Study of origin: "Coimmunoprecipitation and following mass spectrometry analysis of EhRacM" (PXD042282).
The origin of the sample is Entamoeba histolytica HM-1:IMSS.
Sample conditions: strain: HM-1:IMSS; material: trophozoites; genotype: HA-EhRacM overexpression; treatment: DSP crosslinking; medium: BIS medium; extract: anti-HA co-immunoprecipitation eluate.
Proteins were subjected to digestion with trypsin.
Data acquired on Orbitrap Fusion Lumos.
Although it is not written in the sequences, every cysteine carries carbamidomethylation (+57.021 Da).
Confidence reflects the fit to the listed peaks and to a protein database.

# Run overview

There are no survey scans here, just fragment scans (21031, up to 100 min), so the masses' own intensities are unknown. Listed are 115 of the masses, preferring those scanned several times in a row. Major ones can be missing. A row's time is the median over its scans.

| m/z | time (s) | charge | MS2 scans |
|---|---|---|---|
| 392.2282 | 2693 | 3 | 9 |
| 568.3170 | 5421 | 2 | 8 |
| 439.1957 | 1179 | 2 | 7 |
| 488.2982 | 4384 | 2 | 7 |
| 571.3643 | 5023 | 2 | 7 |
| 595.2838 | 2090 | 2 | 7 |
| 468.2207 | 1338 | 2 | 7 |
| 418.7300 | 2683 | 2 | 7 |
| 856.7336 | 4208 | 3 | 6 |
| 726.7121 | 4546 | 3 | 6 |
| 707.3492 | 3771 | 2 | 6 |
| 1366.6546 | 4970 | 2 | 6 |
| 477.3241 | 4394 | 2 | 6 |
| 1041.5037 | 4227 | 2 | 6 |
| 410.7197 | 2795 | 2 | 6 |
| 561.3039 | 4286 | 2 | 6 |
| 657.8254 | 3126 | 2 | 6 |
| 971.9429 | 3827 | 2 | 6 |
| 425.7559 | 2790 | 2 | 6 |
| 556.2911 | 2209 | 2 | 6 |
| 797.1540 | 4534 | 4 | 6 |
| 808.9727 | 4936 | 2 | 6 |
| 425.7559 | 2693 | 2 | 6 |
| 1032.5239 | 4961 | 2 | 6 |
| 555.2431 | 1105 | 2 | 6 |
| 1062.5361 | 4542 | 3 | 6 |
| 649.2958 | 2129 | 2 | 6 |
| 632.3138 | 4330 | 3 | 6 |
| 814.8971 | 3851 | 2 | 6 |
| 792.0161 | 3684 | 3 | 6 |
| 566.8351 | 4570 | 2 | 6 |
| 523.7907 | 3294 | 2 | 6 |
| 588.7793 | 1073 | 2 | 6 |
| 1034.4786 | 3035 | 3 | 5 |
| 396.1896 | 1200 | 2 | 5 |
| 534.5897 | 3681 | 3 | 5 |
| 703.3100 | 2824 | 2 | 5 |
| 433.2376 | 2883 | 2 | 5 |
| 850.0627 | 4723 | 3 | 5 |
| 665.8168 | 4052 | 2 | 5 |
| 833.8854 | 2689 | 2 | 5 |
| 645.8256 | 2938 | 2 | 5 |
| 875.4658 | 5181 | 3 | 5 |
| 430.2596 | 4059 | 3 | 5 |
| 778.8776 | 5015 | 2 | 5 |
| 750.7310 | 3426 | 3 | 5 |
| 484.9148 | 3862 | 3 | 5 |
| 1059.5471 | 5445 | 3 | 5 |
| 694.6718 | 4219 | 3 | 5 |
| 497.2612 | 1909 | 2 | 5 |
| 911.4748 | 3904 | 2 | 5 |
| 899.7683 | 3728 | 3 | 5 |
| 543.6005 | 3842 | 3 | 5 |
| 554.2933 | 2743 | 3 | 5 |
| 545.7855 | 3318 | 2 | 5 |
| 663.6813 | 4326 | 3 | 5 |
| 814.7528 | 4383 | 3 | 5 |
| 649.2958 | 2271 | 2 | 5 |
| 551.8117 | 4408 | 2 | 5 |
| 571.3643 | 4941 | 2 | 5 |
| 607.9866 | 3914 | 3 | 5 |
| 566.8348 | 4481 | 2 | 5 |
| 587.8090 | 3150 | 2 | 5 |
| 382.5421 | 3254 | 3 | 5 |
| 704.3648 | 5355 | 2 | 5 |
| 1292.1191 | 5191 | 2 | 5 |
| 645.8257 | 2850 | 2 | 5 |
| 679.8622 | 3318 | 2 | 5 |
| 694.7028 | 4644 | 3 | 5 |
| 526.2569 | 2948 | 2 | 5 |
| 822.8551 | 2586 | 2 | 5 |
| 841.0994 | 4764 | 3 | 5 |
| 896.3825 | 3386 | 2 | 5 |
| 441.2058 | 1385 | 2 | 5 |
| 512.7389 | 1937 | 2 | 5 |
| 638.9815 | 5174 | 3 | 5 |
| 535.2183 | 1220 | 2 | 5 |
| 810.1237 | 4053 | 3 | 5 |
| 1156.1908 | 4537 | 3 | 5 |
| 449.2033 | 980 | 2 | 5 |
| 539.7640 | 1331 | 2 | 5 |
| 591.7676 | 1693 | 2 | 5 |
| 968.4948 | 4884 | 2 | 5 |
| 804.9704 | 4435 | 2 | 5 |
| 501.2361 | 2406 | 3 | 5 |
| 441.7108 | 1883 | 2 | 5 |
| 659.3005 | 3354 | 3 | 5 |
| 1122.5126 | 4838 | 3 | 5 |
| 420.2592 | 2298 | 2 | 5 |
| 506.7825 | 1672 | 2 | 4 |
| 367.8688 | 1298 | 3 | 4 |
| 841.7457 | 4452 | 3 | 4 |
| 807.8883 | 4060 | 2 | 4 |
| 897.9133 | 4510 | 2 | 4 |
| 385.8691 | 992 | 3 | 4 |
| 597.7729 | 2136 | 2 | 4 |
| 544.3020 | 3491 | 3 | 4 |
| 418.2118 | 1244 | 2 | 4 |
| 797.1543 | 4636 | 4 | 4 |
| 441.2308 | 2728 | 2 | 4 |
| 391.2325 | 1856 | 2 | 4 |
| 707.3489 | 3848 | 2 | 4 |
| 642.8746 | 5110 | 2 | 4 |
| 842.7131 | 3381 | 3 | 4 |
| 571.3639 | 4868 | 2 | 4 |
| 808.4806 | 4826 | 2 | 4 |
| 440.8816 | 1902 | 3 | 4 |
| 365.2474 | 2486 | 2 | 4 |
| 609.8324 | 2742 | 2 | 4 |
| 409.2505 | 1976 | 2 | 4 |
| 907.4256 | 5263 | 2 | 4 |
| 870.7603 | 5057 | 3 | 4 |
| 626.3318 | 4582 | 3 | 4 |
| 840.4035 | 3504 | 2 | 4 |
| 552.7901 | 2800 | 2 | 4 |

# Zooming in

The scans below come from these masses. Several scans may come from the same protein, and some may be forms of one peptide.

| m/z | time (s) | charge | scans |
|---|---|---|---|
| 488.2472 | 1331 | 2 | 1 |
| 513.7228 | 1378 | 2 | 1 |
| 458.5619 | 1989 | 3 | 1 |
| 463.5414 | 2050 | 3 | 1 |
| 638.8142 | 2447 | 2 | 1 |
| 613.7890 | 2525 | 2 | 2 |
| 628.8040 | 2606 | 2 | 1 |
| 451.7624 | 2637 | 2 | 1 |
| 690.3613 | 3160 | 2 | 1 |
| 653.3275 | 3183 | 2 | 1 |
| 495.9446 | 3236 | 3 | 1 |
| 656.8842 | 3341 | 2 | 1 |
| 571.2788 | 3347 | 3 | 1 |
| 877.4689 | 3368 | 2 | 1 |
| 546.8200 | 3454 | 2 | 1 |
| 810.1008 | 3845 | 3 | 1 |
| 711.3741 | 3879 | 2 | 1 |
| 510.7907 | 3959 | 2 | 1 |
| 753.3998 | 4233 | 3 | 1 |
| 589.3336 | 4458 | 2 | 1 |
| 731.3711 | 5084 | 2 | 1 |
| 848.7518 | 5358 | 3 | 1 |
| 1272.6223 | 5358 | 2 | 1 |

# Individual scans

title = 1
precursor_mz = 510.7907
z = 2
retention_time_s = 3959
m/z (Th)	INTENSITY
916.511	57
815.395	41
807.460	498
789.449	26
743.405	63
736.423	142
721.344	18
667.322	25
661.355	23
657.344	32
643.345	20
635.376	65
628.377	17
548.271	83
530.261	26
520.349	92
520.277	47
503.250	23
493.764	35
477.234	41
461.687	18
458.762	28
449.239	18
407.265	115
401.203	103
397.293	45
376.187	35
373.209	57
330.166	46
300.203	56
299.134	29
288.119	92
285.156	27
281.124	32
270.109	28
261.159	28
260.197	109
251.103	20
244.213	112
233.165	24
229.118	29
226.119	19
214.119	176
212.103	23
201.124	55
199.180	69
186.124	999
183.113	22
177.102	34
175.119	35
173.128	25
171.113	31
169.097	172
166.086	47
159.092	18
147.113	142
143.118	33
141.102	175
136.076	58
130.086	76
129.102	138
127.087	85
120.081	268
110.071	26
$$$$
Putative IDs:
1) NVATDLFLK, very strong, 99%
Protein: I/LWEQ domain protein (EHI_003930, C4M9B6)
Assigned peaks:
- 147.11: y1
- 260.20: y2
- 407.27: y3
- 520.35: y4
- 635.38: y5
- 736.42: y6
- 807.46: y7
- 214.12: b2
- 285.16: b3
- 129.10: y1-H2O
- 130.09: y1-NH3
- 789.45: y7-H2O
- 186.12: a2
- 143.12: int VA-CO
- 171.11: int VA
- 201.12: int DL-CO
- 229.12: int DL
- 233.17: int LF-CO
- 261.16: int LF
- 270.11: int ATD-H2O
- 288.12: int ATD
- 330.17: int TDL
- 376.19: int DLF
- 401.20: int ATDL
- 477.23: int TDLF
- 120.08: Imm-F

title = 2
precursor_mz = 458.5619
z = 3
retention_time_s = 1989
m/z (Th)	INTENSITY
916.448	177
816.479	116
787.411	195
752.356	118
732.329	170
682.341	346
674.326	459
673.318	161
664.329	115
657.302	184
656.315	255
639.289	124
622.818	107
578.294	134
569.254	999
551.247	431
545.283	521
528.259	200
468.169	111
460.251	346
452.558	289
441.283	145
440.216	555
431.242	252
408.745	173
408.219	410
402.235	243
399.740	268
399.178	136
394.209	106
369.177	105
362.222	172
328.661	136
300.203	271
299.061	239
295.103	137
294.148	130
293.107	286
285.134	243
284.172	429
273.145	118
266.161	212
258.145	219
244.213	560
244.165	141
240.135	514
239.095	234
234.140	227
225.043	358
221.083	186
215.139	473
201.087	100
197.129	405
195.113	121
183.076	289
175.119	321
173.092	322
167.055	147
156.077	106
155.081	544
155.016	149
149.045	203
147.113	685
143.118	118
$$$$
Putative IDs:
1) EAEKELENFHK, very strong, 99%
Protein: I/LWEQ domain protein (EHI_003930, C4M9B6)
Assigned peaks:
- 147.11: y1
- 284.17: y2
- 431.24: y3
- 545.28: y4
- 273.15: y4(2+)
- 674.33: y5
- 787.41: y6
- 394.21: y6(2+)
- 916.45: y7
- 622.82: y10(2+)
- 201.09: b2
- 266.16: y2-H2O
- 528.26: y4-NH3
- 656.32: y5-H2O
- 657.30: y5-NH3
- 328.66: y5-H2O(2+)
- 578.29: y9-H2O(2+)
- 183.08: b2-H2O
- 440.22: b4-H2O
- 569.25: b5-H2O
- 285.13: b5-H2O(2+)
- 682.34: b6-H2O
- 173.09: a2
- 452.56: precursor-H2O(3+)
- 240.14: int EK-H2O
- 258.15: int EK
- 399.18: int NFH

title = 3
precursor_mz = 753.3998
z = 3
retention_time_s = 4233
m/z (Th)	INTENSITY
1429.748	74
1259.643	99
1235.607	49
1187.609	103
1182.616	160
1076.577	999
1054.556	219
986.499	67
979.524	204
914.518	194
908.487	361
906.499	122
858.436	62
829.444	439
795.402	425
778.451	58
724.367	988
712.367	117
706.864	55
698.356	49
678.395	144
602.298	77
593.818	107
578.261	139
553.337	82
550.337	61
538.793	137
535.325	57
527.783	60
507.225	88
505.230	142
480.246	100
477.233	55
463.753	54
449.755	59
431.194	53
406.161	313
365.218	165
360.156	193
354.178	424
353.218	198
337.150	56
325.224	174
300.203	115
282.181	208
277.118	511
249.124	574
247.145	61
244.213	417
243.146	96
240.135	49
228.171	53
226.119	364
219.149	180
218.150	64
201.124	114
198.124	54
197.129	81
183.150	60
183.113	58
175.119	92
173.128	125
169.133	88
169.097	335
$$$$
Putative IDs:
1) FEEVKPVPQQPALAPFDFAK, very strong, 99%
Protein: I/LWEQ domain protein (EHI_003930, C4M9B6)
Assigned peaks:
- 218.15: y2
- 365.22: y3
- 183.11: y3(2+)
- 480.25: y4
- 724.37: y6
- 795.40: y7
- 908.49: y8
- 979.52: y9
- 1076.58: y10
- 538.79: y10(2+)
- 1429.75: y13
- 277.12: b2
- 406.16: b3
- 505.23: b4
- 829.44: b7
- 463.75: b8(2+)
- 1054.56: b9
- 527.78: b9(2+)
- 1182.62: b10
- 201.12: y2-NH3
- 354.18: y6-NH3(2+)
- 1187.61: y11-NH3
- 593.82: y11-H2O(2+)
- 706.86: y13-NH3(2+)
- 712.37: b6-H2O
- 249.12: a2
- 477.23: a4
- 169.10: int PA
- 169.13: int PV-CO
- 197.13: int PV
- 198.12: int PQ-CO
- 226.12: int PQ
- 228.17: int VK
- 282.18: int PAL
- 325.22: int VKP
- 353.22: int PALA
- 360.16: int PFD
- 431.19: int APFD
- 507.23: int PFDF
- 578.26: int PFDFA

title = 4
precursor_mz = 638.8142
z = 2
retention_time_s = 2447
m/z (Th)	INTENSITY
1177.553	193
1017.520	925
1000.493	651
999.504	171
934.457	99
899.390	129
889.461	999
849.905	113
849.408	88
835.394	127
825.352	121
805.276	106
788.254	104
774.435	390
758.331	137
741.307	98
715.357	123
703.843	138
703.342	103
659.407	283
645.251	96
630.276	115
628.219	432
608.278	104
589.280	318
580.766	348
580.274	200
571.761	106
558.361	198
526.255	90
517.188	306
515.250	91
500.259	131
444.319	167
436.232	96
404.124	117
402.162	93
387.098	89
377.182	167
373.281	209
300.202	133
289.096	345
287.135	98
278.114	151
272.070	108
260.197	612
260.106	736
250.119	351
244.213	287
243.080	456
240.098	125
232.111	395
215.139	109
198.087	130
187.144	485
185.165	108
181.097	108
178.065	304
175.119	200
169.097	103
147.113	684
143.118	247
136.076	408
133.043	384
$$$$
Putative IDs:
1) VCQDDTNAILK, very strong, 99%
Protein: I/LWEQ domain protein (EHI_003930, C4M9B6)
Assigned peaks:
- 147.11: y1
- 260.20: y2
- 373.28: y3
- 444.32: y4
- 558.36: y5
- 659.41: y6
- 774.44: y7
- 889.46: y8
- 1017.52: y9
- 1177.55: y10
- 589.28: y10(2+)
- 260.11: b2
- 436.23: y8-H2O(2+)
- 999.50: y9-H2O
- 1000.49: y9-NH3
- 500.26: y9-H2O(2+)
- 580.27: y10-H2O(2+)
- 580.77: y10-NH3(2+)
- 232.11: a2
- 287.14: int TNA
- 289.10: int CQ
- 402.16: int DTNA
- 404.12: int CQD
- 133.04: Imm-C(cam)

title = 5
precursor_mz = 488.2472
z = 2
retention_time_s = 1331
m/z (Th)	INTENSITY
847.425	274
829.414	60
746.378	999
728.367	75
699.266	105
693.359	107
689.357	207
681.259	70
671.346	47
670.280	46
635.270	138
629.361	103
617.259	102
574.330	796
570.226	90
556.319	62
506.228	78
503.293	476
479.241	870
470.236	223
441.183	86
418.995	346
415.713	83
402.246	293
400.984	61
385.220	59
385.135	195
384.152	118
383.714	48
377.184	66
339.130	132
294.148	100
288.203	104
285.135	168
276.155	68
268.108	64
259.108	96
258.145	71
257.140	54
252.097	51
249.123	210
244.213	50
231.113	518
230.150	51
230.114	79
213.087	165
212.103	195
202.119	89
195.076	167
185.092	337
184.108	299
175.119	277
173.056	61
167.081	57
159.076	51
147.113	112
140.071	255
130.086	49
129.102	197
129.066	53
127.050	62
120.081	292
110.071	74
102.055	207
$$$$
Putative IDs:
1) QTGDATNLR, very strong, 99%
Protein: GOLD domain-containing protein (EHI_038590, A0A8U0WP28)
Assigned peaks:
- 175.12: y1
- 288.20: y2
- 402.25: y3
- 503.29: y4
- 574.33: y5
- 689.36: y6
- 746.38: y7
- 847.43: y8
- 230.11: b2
- 385.22: y3-NH3
- 556.32: y5-H2O
- 671.35: y6-H2O
- 728.37: y7-H2O
- 829.41: y8-H2O
- 212.10: b2-H2O
- 213.09: b2-NH3
- 384.15: b4-H2O
- 385.14: b4-NH3
- 670.28: b7-H2O
- 202.12: a2
- 479.24: precursor-H2O(2+)
- 159.08: int TG
- 173.06: int GD

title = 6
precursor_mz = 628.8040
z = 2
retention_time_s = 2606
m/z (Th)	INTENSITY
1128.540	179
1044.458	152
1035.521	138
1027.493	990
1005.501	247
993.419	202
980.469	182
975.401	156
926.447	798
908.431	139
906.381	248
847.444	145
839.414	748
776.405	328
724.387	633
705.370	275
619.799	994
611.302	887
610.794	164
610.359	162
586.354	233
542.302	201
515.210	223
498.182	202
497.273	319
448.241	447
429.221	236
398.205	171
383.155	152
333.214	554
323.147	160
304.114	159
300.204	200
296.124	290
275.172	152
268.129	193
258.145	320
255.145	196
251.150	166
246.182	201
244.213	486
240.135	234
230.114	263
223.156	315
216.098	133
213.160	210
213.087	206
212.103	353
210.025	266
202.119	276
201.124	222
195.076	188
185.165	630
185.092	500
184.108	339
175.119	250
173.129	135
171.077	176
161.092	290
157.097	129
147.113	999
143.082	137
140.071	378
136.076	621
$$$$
Putative IDs:
1) QTTSDLYDSVK, very strong, 99%
Protein: I/LWEQ domain protein (EHI_003930, C4M9B6)
Assigned peaks:
- 147.11: y1
- 246.18: y2
- 333.21: y3
- 448.24: y4
- 611.30: y5
- 724.39: y6
- 839.41: y7
- 926.45: y8
- 1027.49: y9
- 1128.54: y10
- 230.11: b2
- 908.43: y8-H2O
- 212.10: b2-H2O
- 213.09: b2-NH3
- 515.21: b5-H2O
- 906.38: b8-H2O
- 993.42: b9-H2O
- 202.12: a2
- 619.80: precursor-H2O(2+)
- 304.11: int TSD
- 136.08: Imm-Y

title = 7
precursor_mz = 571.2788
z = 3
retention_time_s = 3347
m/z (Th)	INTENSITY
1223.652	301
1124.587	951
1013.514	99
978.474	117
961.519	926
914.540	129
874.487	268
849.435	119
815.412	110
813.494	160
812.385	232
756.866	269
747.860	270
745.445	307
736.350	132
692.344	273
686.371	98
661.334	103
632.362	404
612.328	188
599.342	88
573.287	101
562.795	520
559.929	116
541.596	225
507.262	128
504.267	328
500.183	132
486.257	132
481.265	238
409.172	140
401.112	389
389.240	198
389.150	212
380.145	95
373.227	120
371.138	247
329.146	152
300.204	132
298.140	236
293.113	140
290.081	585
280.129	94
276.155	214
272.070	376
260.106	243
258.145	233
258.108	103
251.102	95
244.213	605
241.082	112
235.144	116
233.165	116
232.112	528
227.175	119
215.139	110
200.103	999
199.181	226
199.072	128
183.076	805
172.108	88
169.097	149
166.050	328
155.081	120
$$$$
Putative IDs:
1) AQECVYSEIKDIEK, very strong, 99%
Protein: GOLD domain-containing protein (EHI_038590, A0A8U0WP28)
Assigned peaks:
- 276.16: y2
- 389.24: y3
- 504.27: y4
- 632.36: y5
- 745.45: y6
- 373.23: y6(2+)
- 874.49: y7
- 961.52: y8
- 481.27: y8(2+)
- 1124.59: y9
- 562.80: y9(2+)
- 1223.65: y10
- 612.33: y10(2+)
- 692.34: y11(2+)
- 756.87: y12(2+)
- 200.10: b2
- 329.15: b3
- 258.15: y2-H2O
- 486.26: y4-H2O
- 747.86: y12-H2O(2+)
- 812.39: y13-NH3(2+)
- 183.08: b2-NH3
- 172.11: a2
- 232.11: int CV-CO
- 251.10: int YS
- 258.11: int QE
- 260.11: int CV
- 272.07: int EC-H2O
- 290.08: int EC
- 371.14: int ECV-H2O
- 380.15: int YSE
- 389.15: int ECV

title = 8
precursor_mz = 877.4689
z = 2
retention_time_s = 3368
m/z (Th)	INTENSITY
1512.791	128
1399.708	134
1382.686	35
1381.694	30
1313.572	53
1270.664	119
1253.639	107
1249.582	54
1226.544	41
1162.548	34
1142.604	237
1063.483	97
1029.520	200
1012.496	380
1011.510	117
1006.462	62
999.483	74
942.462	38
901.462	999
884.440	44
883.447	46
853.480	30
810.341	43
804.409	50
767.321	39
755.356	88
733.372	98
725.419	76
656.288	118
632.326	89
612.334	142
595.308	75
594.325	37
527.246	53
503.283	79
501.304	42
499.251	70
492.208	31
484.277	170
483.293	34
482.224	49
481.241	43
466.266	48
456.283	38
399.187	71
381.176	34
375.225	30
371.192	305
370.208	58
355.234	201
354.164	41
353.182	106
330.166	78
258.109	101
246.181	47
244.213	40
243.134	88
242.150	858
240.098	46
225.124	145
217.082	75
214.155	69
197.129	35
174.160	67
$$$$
Putative IDs:
1) LQLEQIQPATEQEVK, very strong, 99%
Protein: GOLD domain-containing protein (EHI_038590, A0A8U0WP28)
Assigned peaks:
- 246.18: y2
- 375.23: y3
- 503.28: y4
- 632.33: y5
- 733.37: y6
- 804.41: y7
- 901.46: y8
- 1029.52: y9
- 1142.60: y10
- 1270.66: y11
- 1399.71: y12
- 1512.79: y13
- 242.15: b2
- 355.23: b3
- 484.28: b4
- 612.33: b5
- 725.42: b6
- 853.48: b7
- 883.45: y8-H2O
- 884.44: y8-NH3
- 1011.51: y9-H2O
- 1012.50: y9-NH3
- 1253.64: y11-NH3
- 1381.69: y12-H2O
- 1382.69: y12-NH3
- 225.12: b2-NH3
- 466.27: b4-H2O
- 594.33: b5-H2O
- 595.31: b5-NH3
- 214.16: a2
- 456.28: a4
- 240.10: int EQ-H2O
- 243.13: int LE
- 258.11: int EQ
- 353.18: int QLE-H2O
- 370.21: int QIQ
- 371.19: int QLE
- 399.19: int PATE
- 499.25: int QLEQ
- 527.25: int PATEQ
- 656.29: int PATEQE

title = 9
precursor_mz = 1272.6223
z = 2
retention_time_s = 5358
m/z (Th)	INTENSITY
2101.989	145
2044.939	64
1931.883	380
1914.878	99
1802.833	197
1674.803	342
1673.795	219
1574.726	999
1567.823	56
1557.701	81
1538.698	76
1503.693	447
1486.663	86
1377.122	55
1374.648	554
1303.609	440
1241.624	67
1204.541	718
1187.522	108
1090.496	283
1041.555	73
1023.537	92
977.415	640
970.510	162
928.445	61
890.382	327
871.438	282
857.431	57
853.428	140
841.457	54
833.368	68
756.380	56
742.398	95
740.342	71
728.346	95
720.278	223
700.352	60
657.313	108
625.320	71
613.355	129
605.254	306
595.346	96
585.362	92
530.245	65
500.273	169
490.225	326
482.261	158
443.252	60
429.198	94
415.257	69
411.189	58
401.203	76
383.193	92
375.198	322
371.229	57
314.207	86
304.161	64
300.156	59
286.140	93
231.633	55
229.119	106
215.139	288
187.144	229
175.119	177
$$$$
Putative IDs:
1) TLVEGIEEVAEAVNLSGIDDDAER, very strong, 99%
Protein: I/LWEQ domain protein (EHI_003930, C4M9B6)
Assigned peaks:
- 175.12: y1
- 304.16: y2
- 375.20: y3
- 490.23: y4
- 605.25: y5
- 720.28: y6
- 833.37: y7
- 890.38: y8
- 977.42: y9
- 1090.50: y10
- 1204.54: y11
- 1303.61: y12
- 1374.65: y13
- 1503.69: y14
- 1574.73: y15
- 1673.80: y16
- 1802.83: y17
- 1931.88: y18
- 2101.99: y20
- 215.14: b2
- 314.21: b3
- 443.25: b4
- 500.27: b5
- 613.36: b6
- 742.40: b7
- 871.44: b8
- 970.51: b9
- 1041.56: b10
- 1241.62: b12
- 1567.82: b15
- 1187.52: y11-NH3
- 1486.66: y14-NH3
- 1557.70: y15-NH3
- 482.26: b5-H2O
- 595.35: b6-H2O
- 853.43: b8-H2O
- 1023.54: b10-H2O
- 187.14: a2
- 415.26: a4
- 585.36: a6
- 229.12: int VE
- 286.14: int VEG
- 300.16: int EGI
- 371.23: int LSGI
- 429.20: int EGIE
- 1674.80: y16 M+1

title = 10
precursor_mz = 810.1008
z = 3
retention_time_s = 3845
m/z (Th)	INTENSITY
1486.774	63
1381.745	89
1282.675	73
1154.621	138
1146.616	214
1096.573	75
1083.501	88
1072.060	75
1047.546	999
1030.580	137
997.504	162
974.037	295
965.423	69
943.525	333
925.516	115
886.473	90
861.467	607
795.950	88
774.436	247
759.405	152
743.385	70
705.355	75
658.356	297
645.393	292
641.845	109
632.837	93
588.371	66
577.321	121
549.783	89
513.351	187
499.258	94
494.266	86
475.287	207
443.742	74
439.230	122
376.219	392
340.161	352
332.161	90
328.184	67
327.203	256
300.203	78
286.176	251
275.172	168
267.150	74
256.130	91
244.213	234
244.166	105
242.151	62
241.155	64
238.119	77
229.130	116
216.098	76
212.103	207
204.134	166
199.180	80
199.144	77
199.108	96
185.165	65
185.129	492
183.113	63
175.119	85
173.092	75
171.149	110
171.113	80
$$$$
Putative IDs:
1) LATPTKPYAPNQVWSEGLVTAGK, very strong, 99%
Protein: I/LWEQ domain protein (EHI_003930, C4M9B6)
Assigned peaks:
- 204.13: y2
- 275.17: y3
- 376.22: y4
- 475.29: y5
- 588.37: y6
- 645.39: y7
- 774.44: y8
- 861.47: y9
- 1047.55: y10
- 1146.62: y11
- 743.39: y14(2+)
- 1072.06: y20(2+)
- 185.13: b2
- 286.18: b3
- 943.53: b9
- 1154.62: b11
- 1282.68: b12
- 641.85: b12(2+)
- 1381.75: b13
- 925.52: b9-H2O
- 632.84: b12-H2O(2+)
- 171.11: int GL
- 173.09: int AT
- 199.11: int TP
- 212.10: int PN
- 327.20: int PTK
- 332.16: int PYA
- 340.16: int PNQ
- 439.23: int PNQV
- 658.36: int PTKPYA

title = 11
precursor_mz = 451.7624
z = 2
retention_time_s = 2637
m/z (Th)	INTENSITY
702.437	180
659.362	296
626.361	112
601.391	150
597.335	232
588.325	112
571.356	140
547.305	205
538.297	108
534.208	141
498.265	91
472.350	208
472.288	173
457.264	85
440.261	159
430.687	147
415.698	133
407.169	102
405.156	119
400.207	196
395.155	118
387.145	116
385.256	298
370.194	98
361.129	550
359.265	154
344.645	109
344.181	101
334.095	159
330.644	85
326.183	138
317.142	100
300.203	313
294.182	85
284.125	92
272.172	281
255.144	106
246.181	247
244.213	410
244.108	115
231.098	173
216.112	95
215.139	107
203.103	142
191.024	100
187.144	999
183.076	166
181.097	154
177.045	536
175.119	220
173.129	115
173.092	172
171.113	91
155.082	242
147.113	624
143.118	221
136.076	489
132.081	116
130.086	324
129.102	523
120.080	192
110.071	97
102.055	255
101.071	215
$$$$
Putative IDs:
1) EATELLVK, very strong, 99%
Protein: I/LWEQ domain protein (EHI_003930, C4M9B6)
Assigned peaks:
- 147.11: y1
- 246.18: y2
- 359.27: y3
- 472.35: y4
- 601.39: y5
- 702.44: y6
- 129.10: y1-H2O
- 130.09: y1-NH3
- 183.08: b2-H2O
- 284.13: b3-H2O
- 102.06: a1
- 173.09: a2

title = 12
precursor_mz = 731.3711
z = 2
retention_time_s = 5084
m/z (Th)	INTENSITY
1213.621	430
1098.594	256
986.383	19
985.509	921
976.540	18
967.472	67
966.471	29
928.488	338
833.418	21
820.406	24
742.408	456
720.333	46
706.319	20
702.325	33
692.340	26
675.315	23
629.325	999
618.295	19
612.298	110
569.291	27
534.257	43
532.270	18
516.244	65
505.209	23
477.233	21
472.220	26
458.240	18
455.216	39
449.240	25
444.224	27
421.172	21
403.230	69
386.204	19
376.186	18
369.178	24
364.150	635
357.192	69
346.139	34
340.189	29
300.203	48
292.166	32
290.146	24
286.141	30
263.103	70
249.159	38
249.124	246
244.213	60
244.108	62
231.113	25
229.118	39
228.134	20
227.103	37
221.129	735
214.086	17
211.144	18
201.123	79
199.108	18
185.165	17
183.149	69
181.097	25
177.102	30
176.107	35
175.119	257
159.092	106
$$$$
Putative IDs:
1) TFDLGWIPELDR, very strong, 99%
Protein: I/LWEQ domain protein (EHI_003930, C4M9B6)
Assigned peaks:
- 175.12: y1
- 290.15: y2
- 403.23: y3
- 532.27: y4
- 629.33: y5
- 742.41: y6
- 928.49: y7
- 985.51: y8
- 1098.59: y9
- 1213.62: y10
- 249.12: b2
- 364.15: b3
- 477.23: b4
- 534.26: b5
- 720.33: b6
- 833.42: b7
- 386.20: y3-NH3
- 612.30: y5-NH3
- 231.11: b2-H2O
- 346.14: b3-H2O
- 516.24: b5-H2O
- 702.33: b6-H2O
- 221.13: a2
- 449.24: a4
- 692.34: a6
- 183.15: int IP-CO
- 199.11: int PE-CO
- 201.12: int DL-CO
- 211.14: int IP
- 227.10: int PE
- 229.12: int DL
- 244.11: int GW
- 263.10: int FD
- 286.14: int DLG
- 340.19: int IPE
- 357.19: int LGW
- 376.19: int FDL
- 455.22: int PELD
- 472.22: int DLGW
- 159.09: Imm-W

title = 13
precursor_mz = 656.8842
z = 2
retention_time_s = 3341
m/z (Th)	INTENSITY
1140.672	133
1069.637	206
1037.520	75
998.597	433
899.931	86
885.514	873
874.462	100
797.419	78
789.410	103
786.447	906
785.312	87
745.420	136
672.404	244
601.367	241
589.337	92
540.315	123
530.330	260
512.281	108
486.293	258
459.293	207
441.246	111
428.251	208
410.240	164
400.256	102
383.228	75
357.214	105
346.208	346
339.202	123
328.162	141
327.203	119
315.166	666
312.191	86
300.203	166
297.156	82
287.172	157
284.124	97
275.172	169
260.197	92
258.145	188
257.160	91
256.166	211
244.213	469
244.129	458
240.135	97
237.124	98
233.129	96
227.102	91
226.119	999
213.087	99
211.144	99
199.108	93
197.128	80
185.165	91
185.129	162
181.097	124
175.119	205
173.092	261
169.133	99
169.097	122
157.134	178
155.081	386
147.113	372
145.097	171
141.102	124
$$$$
Putative IDs:
1) ATAALVNAAALAQK, very strong, 99%
Protein: I/LWEQ domain protein (EHI_003930, C4M9B6)
Assigned peaks:
- 147.11: y1
- 275.17: y2
- 346.21: y3
- 459.29: y4
- 530.33: y5
- 601.37: y6
- 672.40: y7
- 786.45: y8
- 885.51: y9
- 998.60: y10
- 1069.64: y11
- 1140.67: y12
- 173.09: b2
- 244.13: b3
- 315.17: b4
- 428.25: b5
- 257.16: y2-H2O
- 258.15: y2-NH3
- 155.08: b2-H2O
- 226.12: b3-H2O
- 297.16: b4-H2O
- 410.24: b5-H2O
- 145.10: a2
- 287.17: a4
- 400.26: a5
- 157.13: int AL-CO
- 185.13: int AL
- 256.17: int AAL
- 327.20: int LVN
- 328.16: int NAAA
- 357.21: int TAAL

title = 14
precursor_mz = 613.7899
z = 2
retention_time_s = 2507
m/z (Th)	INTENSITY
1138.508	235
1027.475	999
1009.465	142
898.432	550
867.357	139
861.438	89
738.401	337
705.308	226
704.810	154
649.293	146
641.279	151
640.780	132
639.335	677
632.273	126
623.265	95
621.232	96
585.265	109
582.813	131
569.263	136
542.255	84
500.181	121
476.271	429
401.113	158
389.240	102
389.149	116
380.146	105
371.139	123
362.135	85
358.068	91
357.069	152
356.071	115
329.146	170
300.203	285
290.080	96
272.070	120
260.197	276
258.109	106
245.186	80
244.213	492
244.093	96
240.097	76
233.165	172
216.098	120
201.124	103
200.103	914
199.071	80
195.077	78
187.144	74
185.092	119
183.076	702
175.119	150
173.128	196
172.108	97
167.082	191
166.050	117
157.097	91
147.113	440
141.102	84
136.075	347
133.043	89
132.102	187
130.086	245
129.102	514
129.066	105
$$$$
Relative to scan 7, the neutral mass is about 485.25 Da lighter. Shared peaks include scan 7's b2 and b3. Shifted by that mass: that scan's y5 to 147.11 (y1 here), y6 to 260.20 (y2 here), y7 to 389.24 (y3 here), y8 to 476.27 (y4 here), y9 to 639.34 (y5 here).
Putative IDs:
1) AQECVYSEIK, very strong, 99%
Protein: GOLD domain-containing protein (EHI_038590, A0A8U0WP28)
Assigned peaks:
- 147.11: y1
- 260.20: y2
- 389.24: y3
- 476.27: y4
- 639.34: y5
- 738.40: y6
- 898.43: y7
- 1027.48: y8
- 200.10: b2
- 329.15: b3
- 129.10: y1-H2O
- 130.09: y1-NH3
- 1009.47: y8-H2O
- 1138.51: y9-NH3
- 569.26: y9-H2O(2+)
- 183.08: b2-NH3
- 172.11: a2
- 240.10: int QE-H2O
- 258.11: int QE
- 272.07: int EC-H2O
- 290.08: int EC
- 362.14: int YSE-H2O
- 371.14: int ECV-H2O
- 380.15: int YSE
- 389.15: int ECV
- 133.04: Imm-C(cam)
- 136.08: Imm-Y

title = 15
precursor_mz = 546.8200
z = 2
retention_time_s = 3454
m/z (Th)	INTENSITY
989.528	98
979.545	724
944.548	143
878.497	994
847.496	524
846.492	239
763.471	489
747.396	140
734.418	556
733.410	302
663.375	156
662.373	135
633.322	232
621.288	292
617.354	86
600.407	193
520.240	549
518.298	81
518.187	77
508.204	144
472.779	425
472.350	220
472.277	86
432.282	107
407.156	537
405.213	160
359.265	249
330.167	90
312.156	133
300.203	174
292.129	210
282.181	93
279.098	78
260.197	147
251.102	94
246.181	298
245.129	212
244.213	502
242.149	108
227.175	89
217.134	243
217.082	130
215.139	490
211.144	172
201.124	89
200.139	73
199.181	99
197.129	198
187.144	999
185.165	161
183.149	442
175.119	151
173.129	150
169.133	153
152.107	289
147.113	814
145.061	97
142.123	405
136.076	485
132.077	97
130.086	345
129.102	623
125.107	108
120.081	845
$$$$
Putative IDs:
1) LTDYQLIVK, very strong, 99%
Protein: I/LWEQ domain protein (EHI_003930, C4M9B6)
Assigned peaks:
- 147.11: y1
- 246.18: y2
- 359.27: y3
- 472.35: y4
- 600.41: y5
- 763.47: y6
- 878.50: y7
- 979.55: y8
- 215.14: b2
- 330.17: b3
- 621.29: b5
- 129.10: y1-H2O
- 130.09: y1-NH3
- 197.13: b2-H2O
- 312.16: b3-H2O
- 187.14: a2
- 405.21: int YQL
- 407.16: int DYQ
- 508.20: int TDYQ
- 518.30: int YQLI
- 520.24: int DYQL
- 136.08: Imm-Y
Apparently also in the isolation window: FPLATETALK/2 at m/z 545.81, with b2 245.13, y2 260.20, y4 432.28, y6 662.37, y7 733.41, y8 846.49

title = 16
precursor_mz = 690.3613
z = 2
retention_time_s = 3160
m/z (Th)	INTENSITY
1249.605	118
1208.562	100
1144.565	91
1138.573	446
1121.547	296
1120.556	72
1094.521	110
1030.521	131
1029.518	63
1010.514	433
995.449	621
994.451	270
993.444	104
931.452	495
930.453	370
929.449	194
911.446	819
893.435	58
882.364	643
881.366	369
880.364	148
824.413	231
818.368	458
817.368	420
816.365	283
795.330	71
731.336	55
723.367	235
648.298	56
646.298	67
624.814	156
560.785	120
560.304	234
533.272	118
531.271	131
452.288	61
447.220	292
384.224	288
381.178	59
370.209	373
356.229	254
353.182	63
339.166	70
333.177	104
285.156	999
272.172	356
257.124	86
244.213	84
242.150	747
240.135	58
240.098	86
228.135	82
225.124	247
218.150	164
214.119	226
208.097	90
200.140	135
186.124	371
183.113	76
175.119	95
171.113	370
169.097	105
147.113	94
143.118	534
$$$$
Putative IDs:
1) LQQVSTYLNDAK, very strong, 99%
Protein: GOLD domain-containing protein (EHI_038590, A0A8U0WP28)
Assigned peaks:
- 147.11: y1
- 218.15: y2
- 333.18: y3
- 447.22: y4
- 560.30: y5
- 723.37: y6
- 824.41: y7
- 911.45: y8
- 1010.51: y9
- 1138.57: y10
- 242.15: b2
- 370.21: b3
- 200.14: y2-H2O
- 893.44: y8-H2O
- 1120.56: y10-H2O
- 1121.55: y10-NH3
- 560.79: y10-H2O(2+)
- 1249.61: y11-NH3
- 624.81: y11-H2O(2+)
- 225.12: b2-NH3
- 353.18: b3-NH3
- 1030.52: b9-NH3
- 1144.57: b10-H2O
Apparently also in the isolation window: GINVISM(+15.99)DCVPR/2 at m/z 688.84, with b2 171.11, y1 175.12, y2 272.17, b3 285.16, b4 384.22, y4 531.27, y5 646.30, y7 880.36, y8 993.44

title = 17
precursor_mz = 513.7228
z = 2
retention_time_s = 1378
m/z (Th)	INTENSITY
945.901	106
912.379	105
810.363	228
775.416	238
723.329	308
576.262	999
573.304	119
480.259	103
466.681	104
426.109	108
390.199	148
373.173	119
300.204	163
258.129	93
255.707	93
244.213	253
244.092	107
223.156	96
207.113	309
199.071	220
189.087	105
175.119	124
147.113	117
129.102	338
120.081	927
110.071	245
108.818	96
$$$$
Putative IDs:
1) ESSFGENEK, strong, 95%
Protein: I/LWEQ domain protein (EHI_003930, C4M9B6)
Assigned peaks:
- 147.11: y1
- 390.20: y3
- 576.26: y5
- 723.33: y6
- 810.36: y7
- 129.10: y1-H2O
- 373.17: y3-NH3
- 199.07: b2-H2O
- 189.09: a2
- 244.09: int EN
- 120.08: Imm-F

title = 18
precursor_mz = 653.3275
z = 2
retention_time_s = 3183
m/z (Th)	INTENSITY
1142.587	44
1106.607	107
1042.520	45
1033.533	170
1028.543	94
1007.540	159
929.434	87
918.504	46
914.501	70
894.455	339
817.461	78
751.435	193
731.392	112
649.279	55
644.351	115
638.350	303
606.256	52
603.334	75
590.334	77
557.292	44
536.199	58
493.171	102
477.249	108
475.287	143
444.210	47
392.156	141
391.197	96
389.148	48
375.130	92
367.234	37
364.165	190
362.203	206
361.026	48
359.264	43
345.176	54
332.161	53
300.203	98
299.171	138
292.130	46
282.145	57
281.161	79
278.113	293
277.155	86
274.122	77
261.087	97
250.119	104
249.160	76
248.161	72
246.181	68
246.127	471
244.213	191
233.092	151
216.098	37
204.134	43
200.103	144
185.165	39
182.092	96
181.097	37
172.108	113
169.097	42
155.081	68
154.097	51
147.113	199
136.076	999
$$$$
Putative IDs:
1) YNNYIYINTK, very strong, 99%
Protein: GOLD domain-containing protein (EHI_038590, A0A8U0WP28)
Assigned peaks:
- 147.11: y1
- 248.16: y2
- 362.20: y3
- 475.29: y4
- 638.35: y5
- 751.44: y6
- 914.50: y7
- 1028.54: y8
- 1142.59: y9
- 278.11: b2
- 392.16: b3
- 345.18: y3-NH3
- 261.09: b2-NH3
- 375.13: b3-NH3
- 250.12: a2
- 364.17: a3
- 216.10: int NT
- 249.16: int YI-CO
- 277.16: int YI
- 391.20: int NYI
- 136.08: Imm-Y
Apparently also in the isolation window: QAVIYQEDIVK/2 at m/z 653.36, with b2 200.10, y2 246.18, b3 299.17, y3 359.26, y5 603.33, y6 731.39, y7 894.46, y8 1007.54, y9 1106.61

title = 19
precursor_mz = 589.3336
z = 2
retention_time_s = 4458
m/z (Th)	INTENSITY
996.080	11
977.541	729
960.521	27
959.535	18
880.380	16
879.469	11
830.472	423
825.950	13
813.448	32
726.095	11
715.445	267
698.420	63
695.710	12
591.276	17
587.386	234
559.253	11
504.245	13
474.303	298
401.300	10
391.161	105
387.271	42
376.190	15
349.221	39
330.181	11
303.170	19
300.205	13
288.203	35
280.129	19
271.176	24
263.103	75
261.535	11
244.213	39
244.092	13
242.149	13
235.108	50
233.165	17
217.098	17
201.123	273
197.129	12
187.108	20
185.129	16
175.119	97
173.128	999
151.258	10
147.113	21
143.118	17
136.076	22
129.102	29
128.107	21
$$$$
Putative IDs:
1) SIFDQISVIR, very strong, 99%
Protein: I/LWEQ domain protein (EHI_003930, C4M9B6)
Assigned peaks:
- 175.12: y1
- 288.20: y2
- 387.27: y3
- 474.30: y4
- 587.39: y5
- 715.45: y6
- 830.47: y7
- 977.54: y8
- 201.12: b2
- 591.28: b5
- 271.18: y2-NH3
- 698.42: y6-NH3
- 349.22: y6-H2O(2+)
- 813.45: y7-NH3
- 959.54: y8-H2O
- 960.52: y8-NH3
- 330.18: b3-H2O
- 173.13: a2
- 187.11: int SV
- 235.11: int FD-CO
- 242.15: int QI
- 244.09: int DQ
- 263.10: int FD
- 391.16: int FDQ
- 504.25: int IFDQ

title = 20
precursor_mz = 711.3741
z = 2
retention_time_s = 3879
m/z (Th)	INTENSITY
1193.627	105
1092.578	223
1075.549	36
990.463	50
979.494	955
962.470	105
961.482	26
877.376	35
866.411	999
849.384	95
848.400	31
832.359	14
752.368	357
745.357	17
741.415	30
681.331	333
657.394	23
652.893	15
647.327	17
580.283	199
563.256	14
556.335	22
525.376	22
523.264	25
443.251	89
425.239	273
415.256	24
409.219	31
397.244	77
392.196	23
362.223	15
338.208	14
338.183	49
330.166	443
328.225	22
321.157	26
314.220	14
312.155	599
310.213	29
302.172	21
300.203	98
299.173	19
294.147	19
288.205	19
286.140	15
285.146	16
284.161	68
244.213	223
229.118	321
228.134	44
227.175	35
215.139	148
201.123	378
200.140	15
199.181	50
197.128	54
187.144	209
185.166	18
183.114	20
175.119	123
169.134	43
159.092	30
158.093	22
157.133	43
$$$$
Putative IDs:
1) DLTILNATGNAYR, very strong, 99%
Protein: I/LWEQ domain protein (EHI_003930, C4M9B6)
Assigned peaks:
- 175.12: y1
- 338.18: y2
- 409.22: y3
- 523.26: y4
- 580.28: y5
- 681.33: y6
- 752.37: y7
- 866.41: y8
- 979.49: y9
- 1092.58: y10
- 1193.63: y11
- 229.12: b2
- 330.17: b3
- 443.25: b4
- 556.34: b5
- 741.42: b7
- 158.09: y1-NH3
- 321.16: y2-NH3
- 392.20: y3-NH3
- 563.26: y5-NH3
- 848.40: y8-H2O
- 849.38: y8-NH3
- 961.48: y9-H2O
- 962.47: y9-NH3
- 1075.55: y10-NH3
- 312.16: b3-H2O
- 425.24: b4-H2O
- 201.12: a2
- 302.17: a3
- 415.26: a4
- 187.14: int LT-CO
- 197.13: int LT-H2O
- 199.18: int IL-CO
- 200.14: int LN-CO
- 215.14: int LT
- 227.18: int IL
- 228.13: int LN
- 299.17: int LNA
- 310.21: int LTI-H2O
- 328.23: int LTI

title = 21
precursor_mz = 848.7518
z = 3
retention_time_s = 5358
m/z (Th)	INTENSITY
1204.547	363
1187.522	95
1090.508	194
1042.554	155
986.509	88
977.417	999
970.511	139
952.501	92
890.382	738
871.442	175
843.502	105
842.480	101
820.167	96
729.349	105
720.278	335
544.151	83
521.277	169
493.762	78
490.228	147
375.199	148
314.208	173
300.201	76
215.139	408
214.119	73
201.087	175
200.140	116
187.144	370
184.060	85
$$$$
The same neutral mass as scan 9, in a different charge state and at about the same time. Shared peaks include that scan's b9, y3, y4, y6, y8, y9, y10 and y11.
Putative IDs:
1) TLVEGIEEVAEAVNLSGIDDDAER, strong, 90%
Protein: I/LWEQ domain protein (EHI_003930, C4M9B6)
Assigned peaks:
- 375.20: y3
- 490.23: y4
- 720.28: y6
- 890.38: y8
- 977.42: y9
- 1090.51: y10
- 1204.55: y11
- 215.14: b2
- 314.21: b3
- 871.44: b8
- 970.51: b9
- 1187.52: y11-NH3
- 952.50: b9-H2O
- 187.14: a2
- 201.09: int AE
- 214.12: int VN

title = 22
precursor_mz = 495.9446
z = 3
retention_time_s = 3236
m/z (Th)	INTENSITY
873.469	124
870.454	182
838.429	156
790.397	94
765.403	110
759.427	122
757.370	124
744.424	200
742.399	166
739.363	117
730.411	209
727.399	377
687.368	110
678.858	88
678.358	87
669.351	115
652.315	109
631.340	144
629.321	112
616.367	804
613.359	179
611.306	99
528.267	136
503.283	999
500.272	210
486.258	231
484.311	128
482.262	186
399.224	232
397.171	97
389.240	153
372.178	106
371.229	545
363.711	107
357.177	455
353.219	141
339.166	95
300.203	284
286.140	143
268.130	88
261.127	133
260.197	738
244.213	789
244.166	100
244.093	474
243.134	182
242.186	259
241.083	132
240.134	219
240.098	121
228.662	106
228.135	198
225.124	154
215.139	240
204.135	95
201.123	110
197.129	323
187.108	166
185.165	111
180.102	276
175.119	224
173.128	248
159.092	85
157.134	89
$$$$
Putative IDs:
1) IKELEEQINELK, very strong, 99%
Protein: I/LWEQ domain protein (EHI_003930, C4M9B6)
Assigned peaks:
- 260.20: y2
- 389.24: y3
- 503.28: y4
- 616.37: y5
- 744.42: y6
- 873.47: y7
- 242.19: b2
- 371.23: b3
- 484.31: b4
- 613.36: b5
- 742.40: b6
- 870.45: b7
- 486.26: y4-NH3
- 727.40: y6-NH3
- 363.71: y6-H2O(2+)
- 678.36: y11-NH3(2+)
- 353.22: b3-H2O
- 339.17: int INE-H2O
- 357.18: int INE
- 372.18: int ELE
- 500.27: int KELE
- 678.86: y11-NH3(2+) M+1

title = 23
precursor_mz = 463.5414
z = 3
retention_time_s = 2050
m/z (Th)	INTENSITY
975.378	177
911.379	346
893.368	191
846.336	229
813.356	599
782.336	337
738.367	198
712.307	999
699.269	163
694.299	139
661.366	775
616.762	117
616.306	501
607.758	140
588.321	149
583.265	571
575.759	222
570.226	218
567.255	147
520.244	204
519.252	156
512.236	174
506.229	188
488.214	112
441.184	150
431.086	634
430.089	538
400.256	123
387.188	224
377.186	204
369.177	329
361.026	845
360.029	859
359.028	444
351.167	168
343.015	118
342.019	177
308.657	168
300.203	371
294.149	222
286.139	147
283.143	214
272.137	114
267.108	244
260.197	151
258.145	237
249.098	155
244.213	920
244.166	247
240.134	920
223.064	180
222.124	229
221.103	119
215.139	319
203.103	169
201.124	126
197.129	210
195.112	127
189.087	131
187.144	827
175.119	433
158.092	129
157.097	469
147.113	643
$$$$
Putative IDs:
1) GVEKEFEEM(+15.99)M(+15.99)K, strong, 90%
Protein: I/LWEQ domain protein (EHI_003930, C4M9B6)
Assigned peaks:
- 147.11: y1
- 294.15: y2
- 441.18: y3
- 570.23: y4
- 699.27: y5
- 846.34: y6
- 975.38: y7
- 616.76: y9(2+)
- 157.10: b2
- 286.14: b3
- 377.19: y3-CH4SO
- 506.23: y4-CH4SO
- 782.34: y6-CH4SO
- 911.38: y7-CH4SO
- 607.76: y9-H2O(2+)
- 258.15: a3

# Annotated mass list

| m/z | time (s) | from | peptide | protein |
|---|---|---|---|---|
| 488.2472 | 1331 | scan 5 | QTGDATNLR | GOLD domain-containing protein (A0A8U0WP28) |
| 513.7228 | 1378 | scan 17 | ESSFGENEK | I/LWEQ domain protein (C4M9B6) |
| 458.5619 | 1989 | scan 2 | EAEKELENFHK | I/LWEQ domain protein (C4M9B6) |
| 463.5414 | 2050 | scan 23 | GVEKEFEEM(+15.99)M(+15.99)K | I/LWEQ domain protein (C4M9B6) |
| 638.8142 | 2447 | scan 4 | VCQDDTNAILK | I/LWEQ domain protein (C4M9B6) |
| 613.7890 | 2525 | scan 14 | AQECVYSEIK | GOLD domain-containing protein (A0A8U0WP28) |
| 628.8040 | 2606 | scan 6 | QTTSDLYDSVK | I/LWEQ domain protein (C4M9B6) |
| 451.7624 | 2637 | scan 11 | EATELLVK | I/LWEQ domain protein (C4M9B6) |
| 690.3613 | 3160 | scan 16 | LQQVSTYLNDAK | GOLD domain-containing protein (A0A8U0WP28) |
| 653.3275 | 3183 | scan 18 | YNNYIYINTK | GOLD domain-containing protein (A0A8U0WP28) |
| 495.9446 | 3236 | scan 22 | IKELEEQINELK | I/LWEQ domain protein (C4M9B6) |
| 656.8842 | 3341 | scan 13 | ATAALVNAAALAQK | I/LWEQ domain protein (C4M9B6) |
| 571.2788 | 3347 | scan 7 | AQECVYSEIKDIEK | GOLD domain-containing protein (A0A8U0WP28) |
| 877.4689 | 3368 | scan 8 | LQLEQIQPATEQEVK | GOLD domain-containing protein (A0A8U0WP28) |
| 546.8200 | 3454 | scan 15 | LTDYQLIVK | I/LWEQ domain protein (C4M9B6) |
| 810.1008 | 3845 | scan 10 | LATPTKPYAPNQVWSEGLVTAGK | I/LWEQ domain protein (C4M9B6) |
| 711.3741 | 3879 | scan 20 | DLTILNATGNAYR | I/LWEQ domain protein (C4M9B6) |
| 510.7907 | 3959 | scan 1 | NVATDLFLK | I/LWEQ domain protein (C4M9B6) |
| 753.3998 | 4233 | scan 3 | FEEVKPVPQQPALAPFDFAK | I/LWEQ domain protein (C4M9B6) |
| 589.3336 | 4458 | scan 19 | SIFDQISVIR | I/LWEQ domain protein (C4M9B6) |
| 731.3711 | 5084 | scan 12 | TFDLGWIPELDR | I/LWEQ domain protein (C4M9B6) |
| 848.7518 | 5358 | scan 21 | TLVEGIEEVAEAVNLSGIDDDAER | I/LWEQ domain protein (C4M9B6) |
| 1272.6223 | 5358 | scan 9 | TLVEGIEEVAEAVNLSGIDDDAER | I/LWEQ domain protein (C4M9B6) |

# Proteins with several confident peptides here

- Scans 1, 2, 3, 4, 6, 9, 10, 11, 12, 13, 15, 17, 19, 20, 21, 22 and 23: 16 peptides of I/LWEQ domain protein (EHI_003930, C4M9B6). These scans cover residues 76-87, 95-103, 158-168, 229-238, 295-314, 350-361, 501-509, 613-623, 644-656, 666-676, 703-713, 741-764, 811-824, 833-855, 924-931 and 952-960 of its 995 residues.
- Scans 5, 7, 8, 14, 16 and 18: 6 peptides of GOLD domain-containing protein (EHI_038590, A0A8U0WP28). These scans cover residues 24-37, 74-83, 108-122, 128-139 and 154-162 of its 193 residues.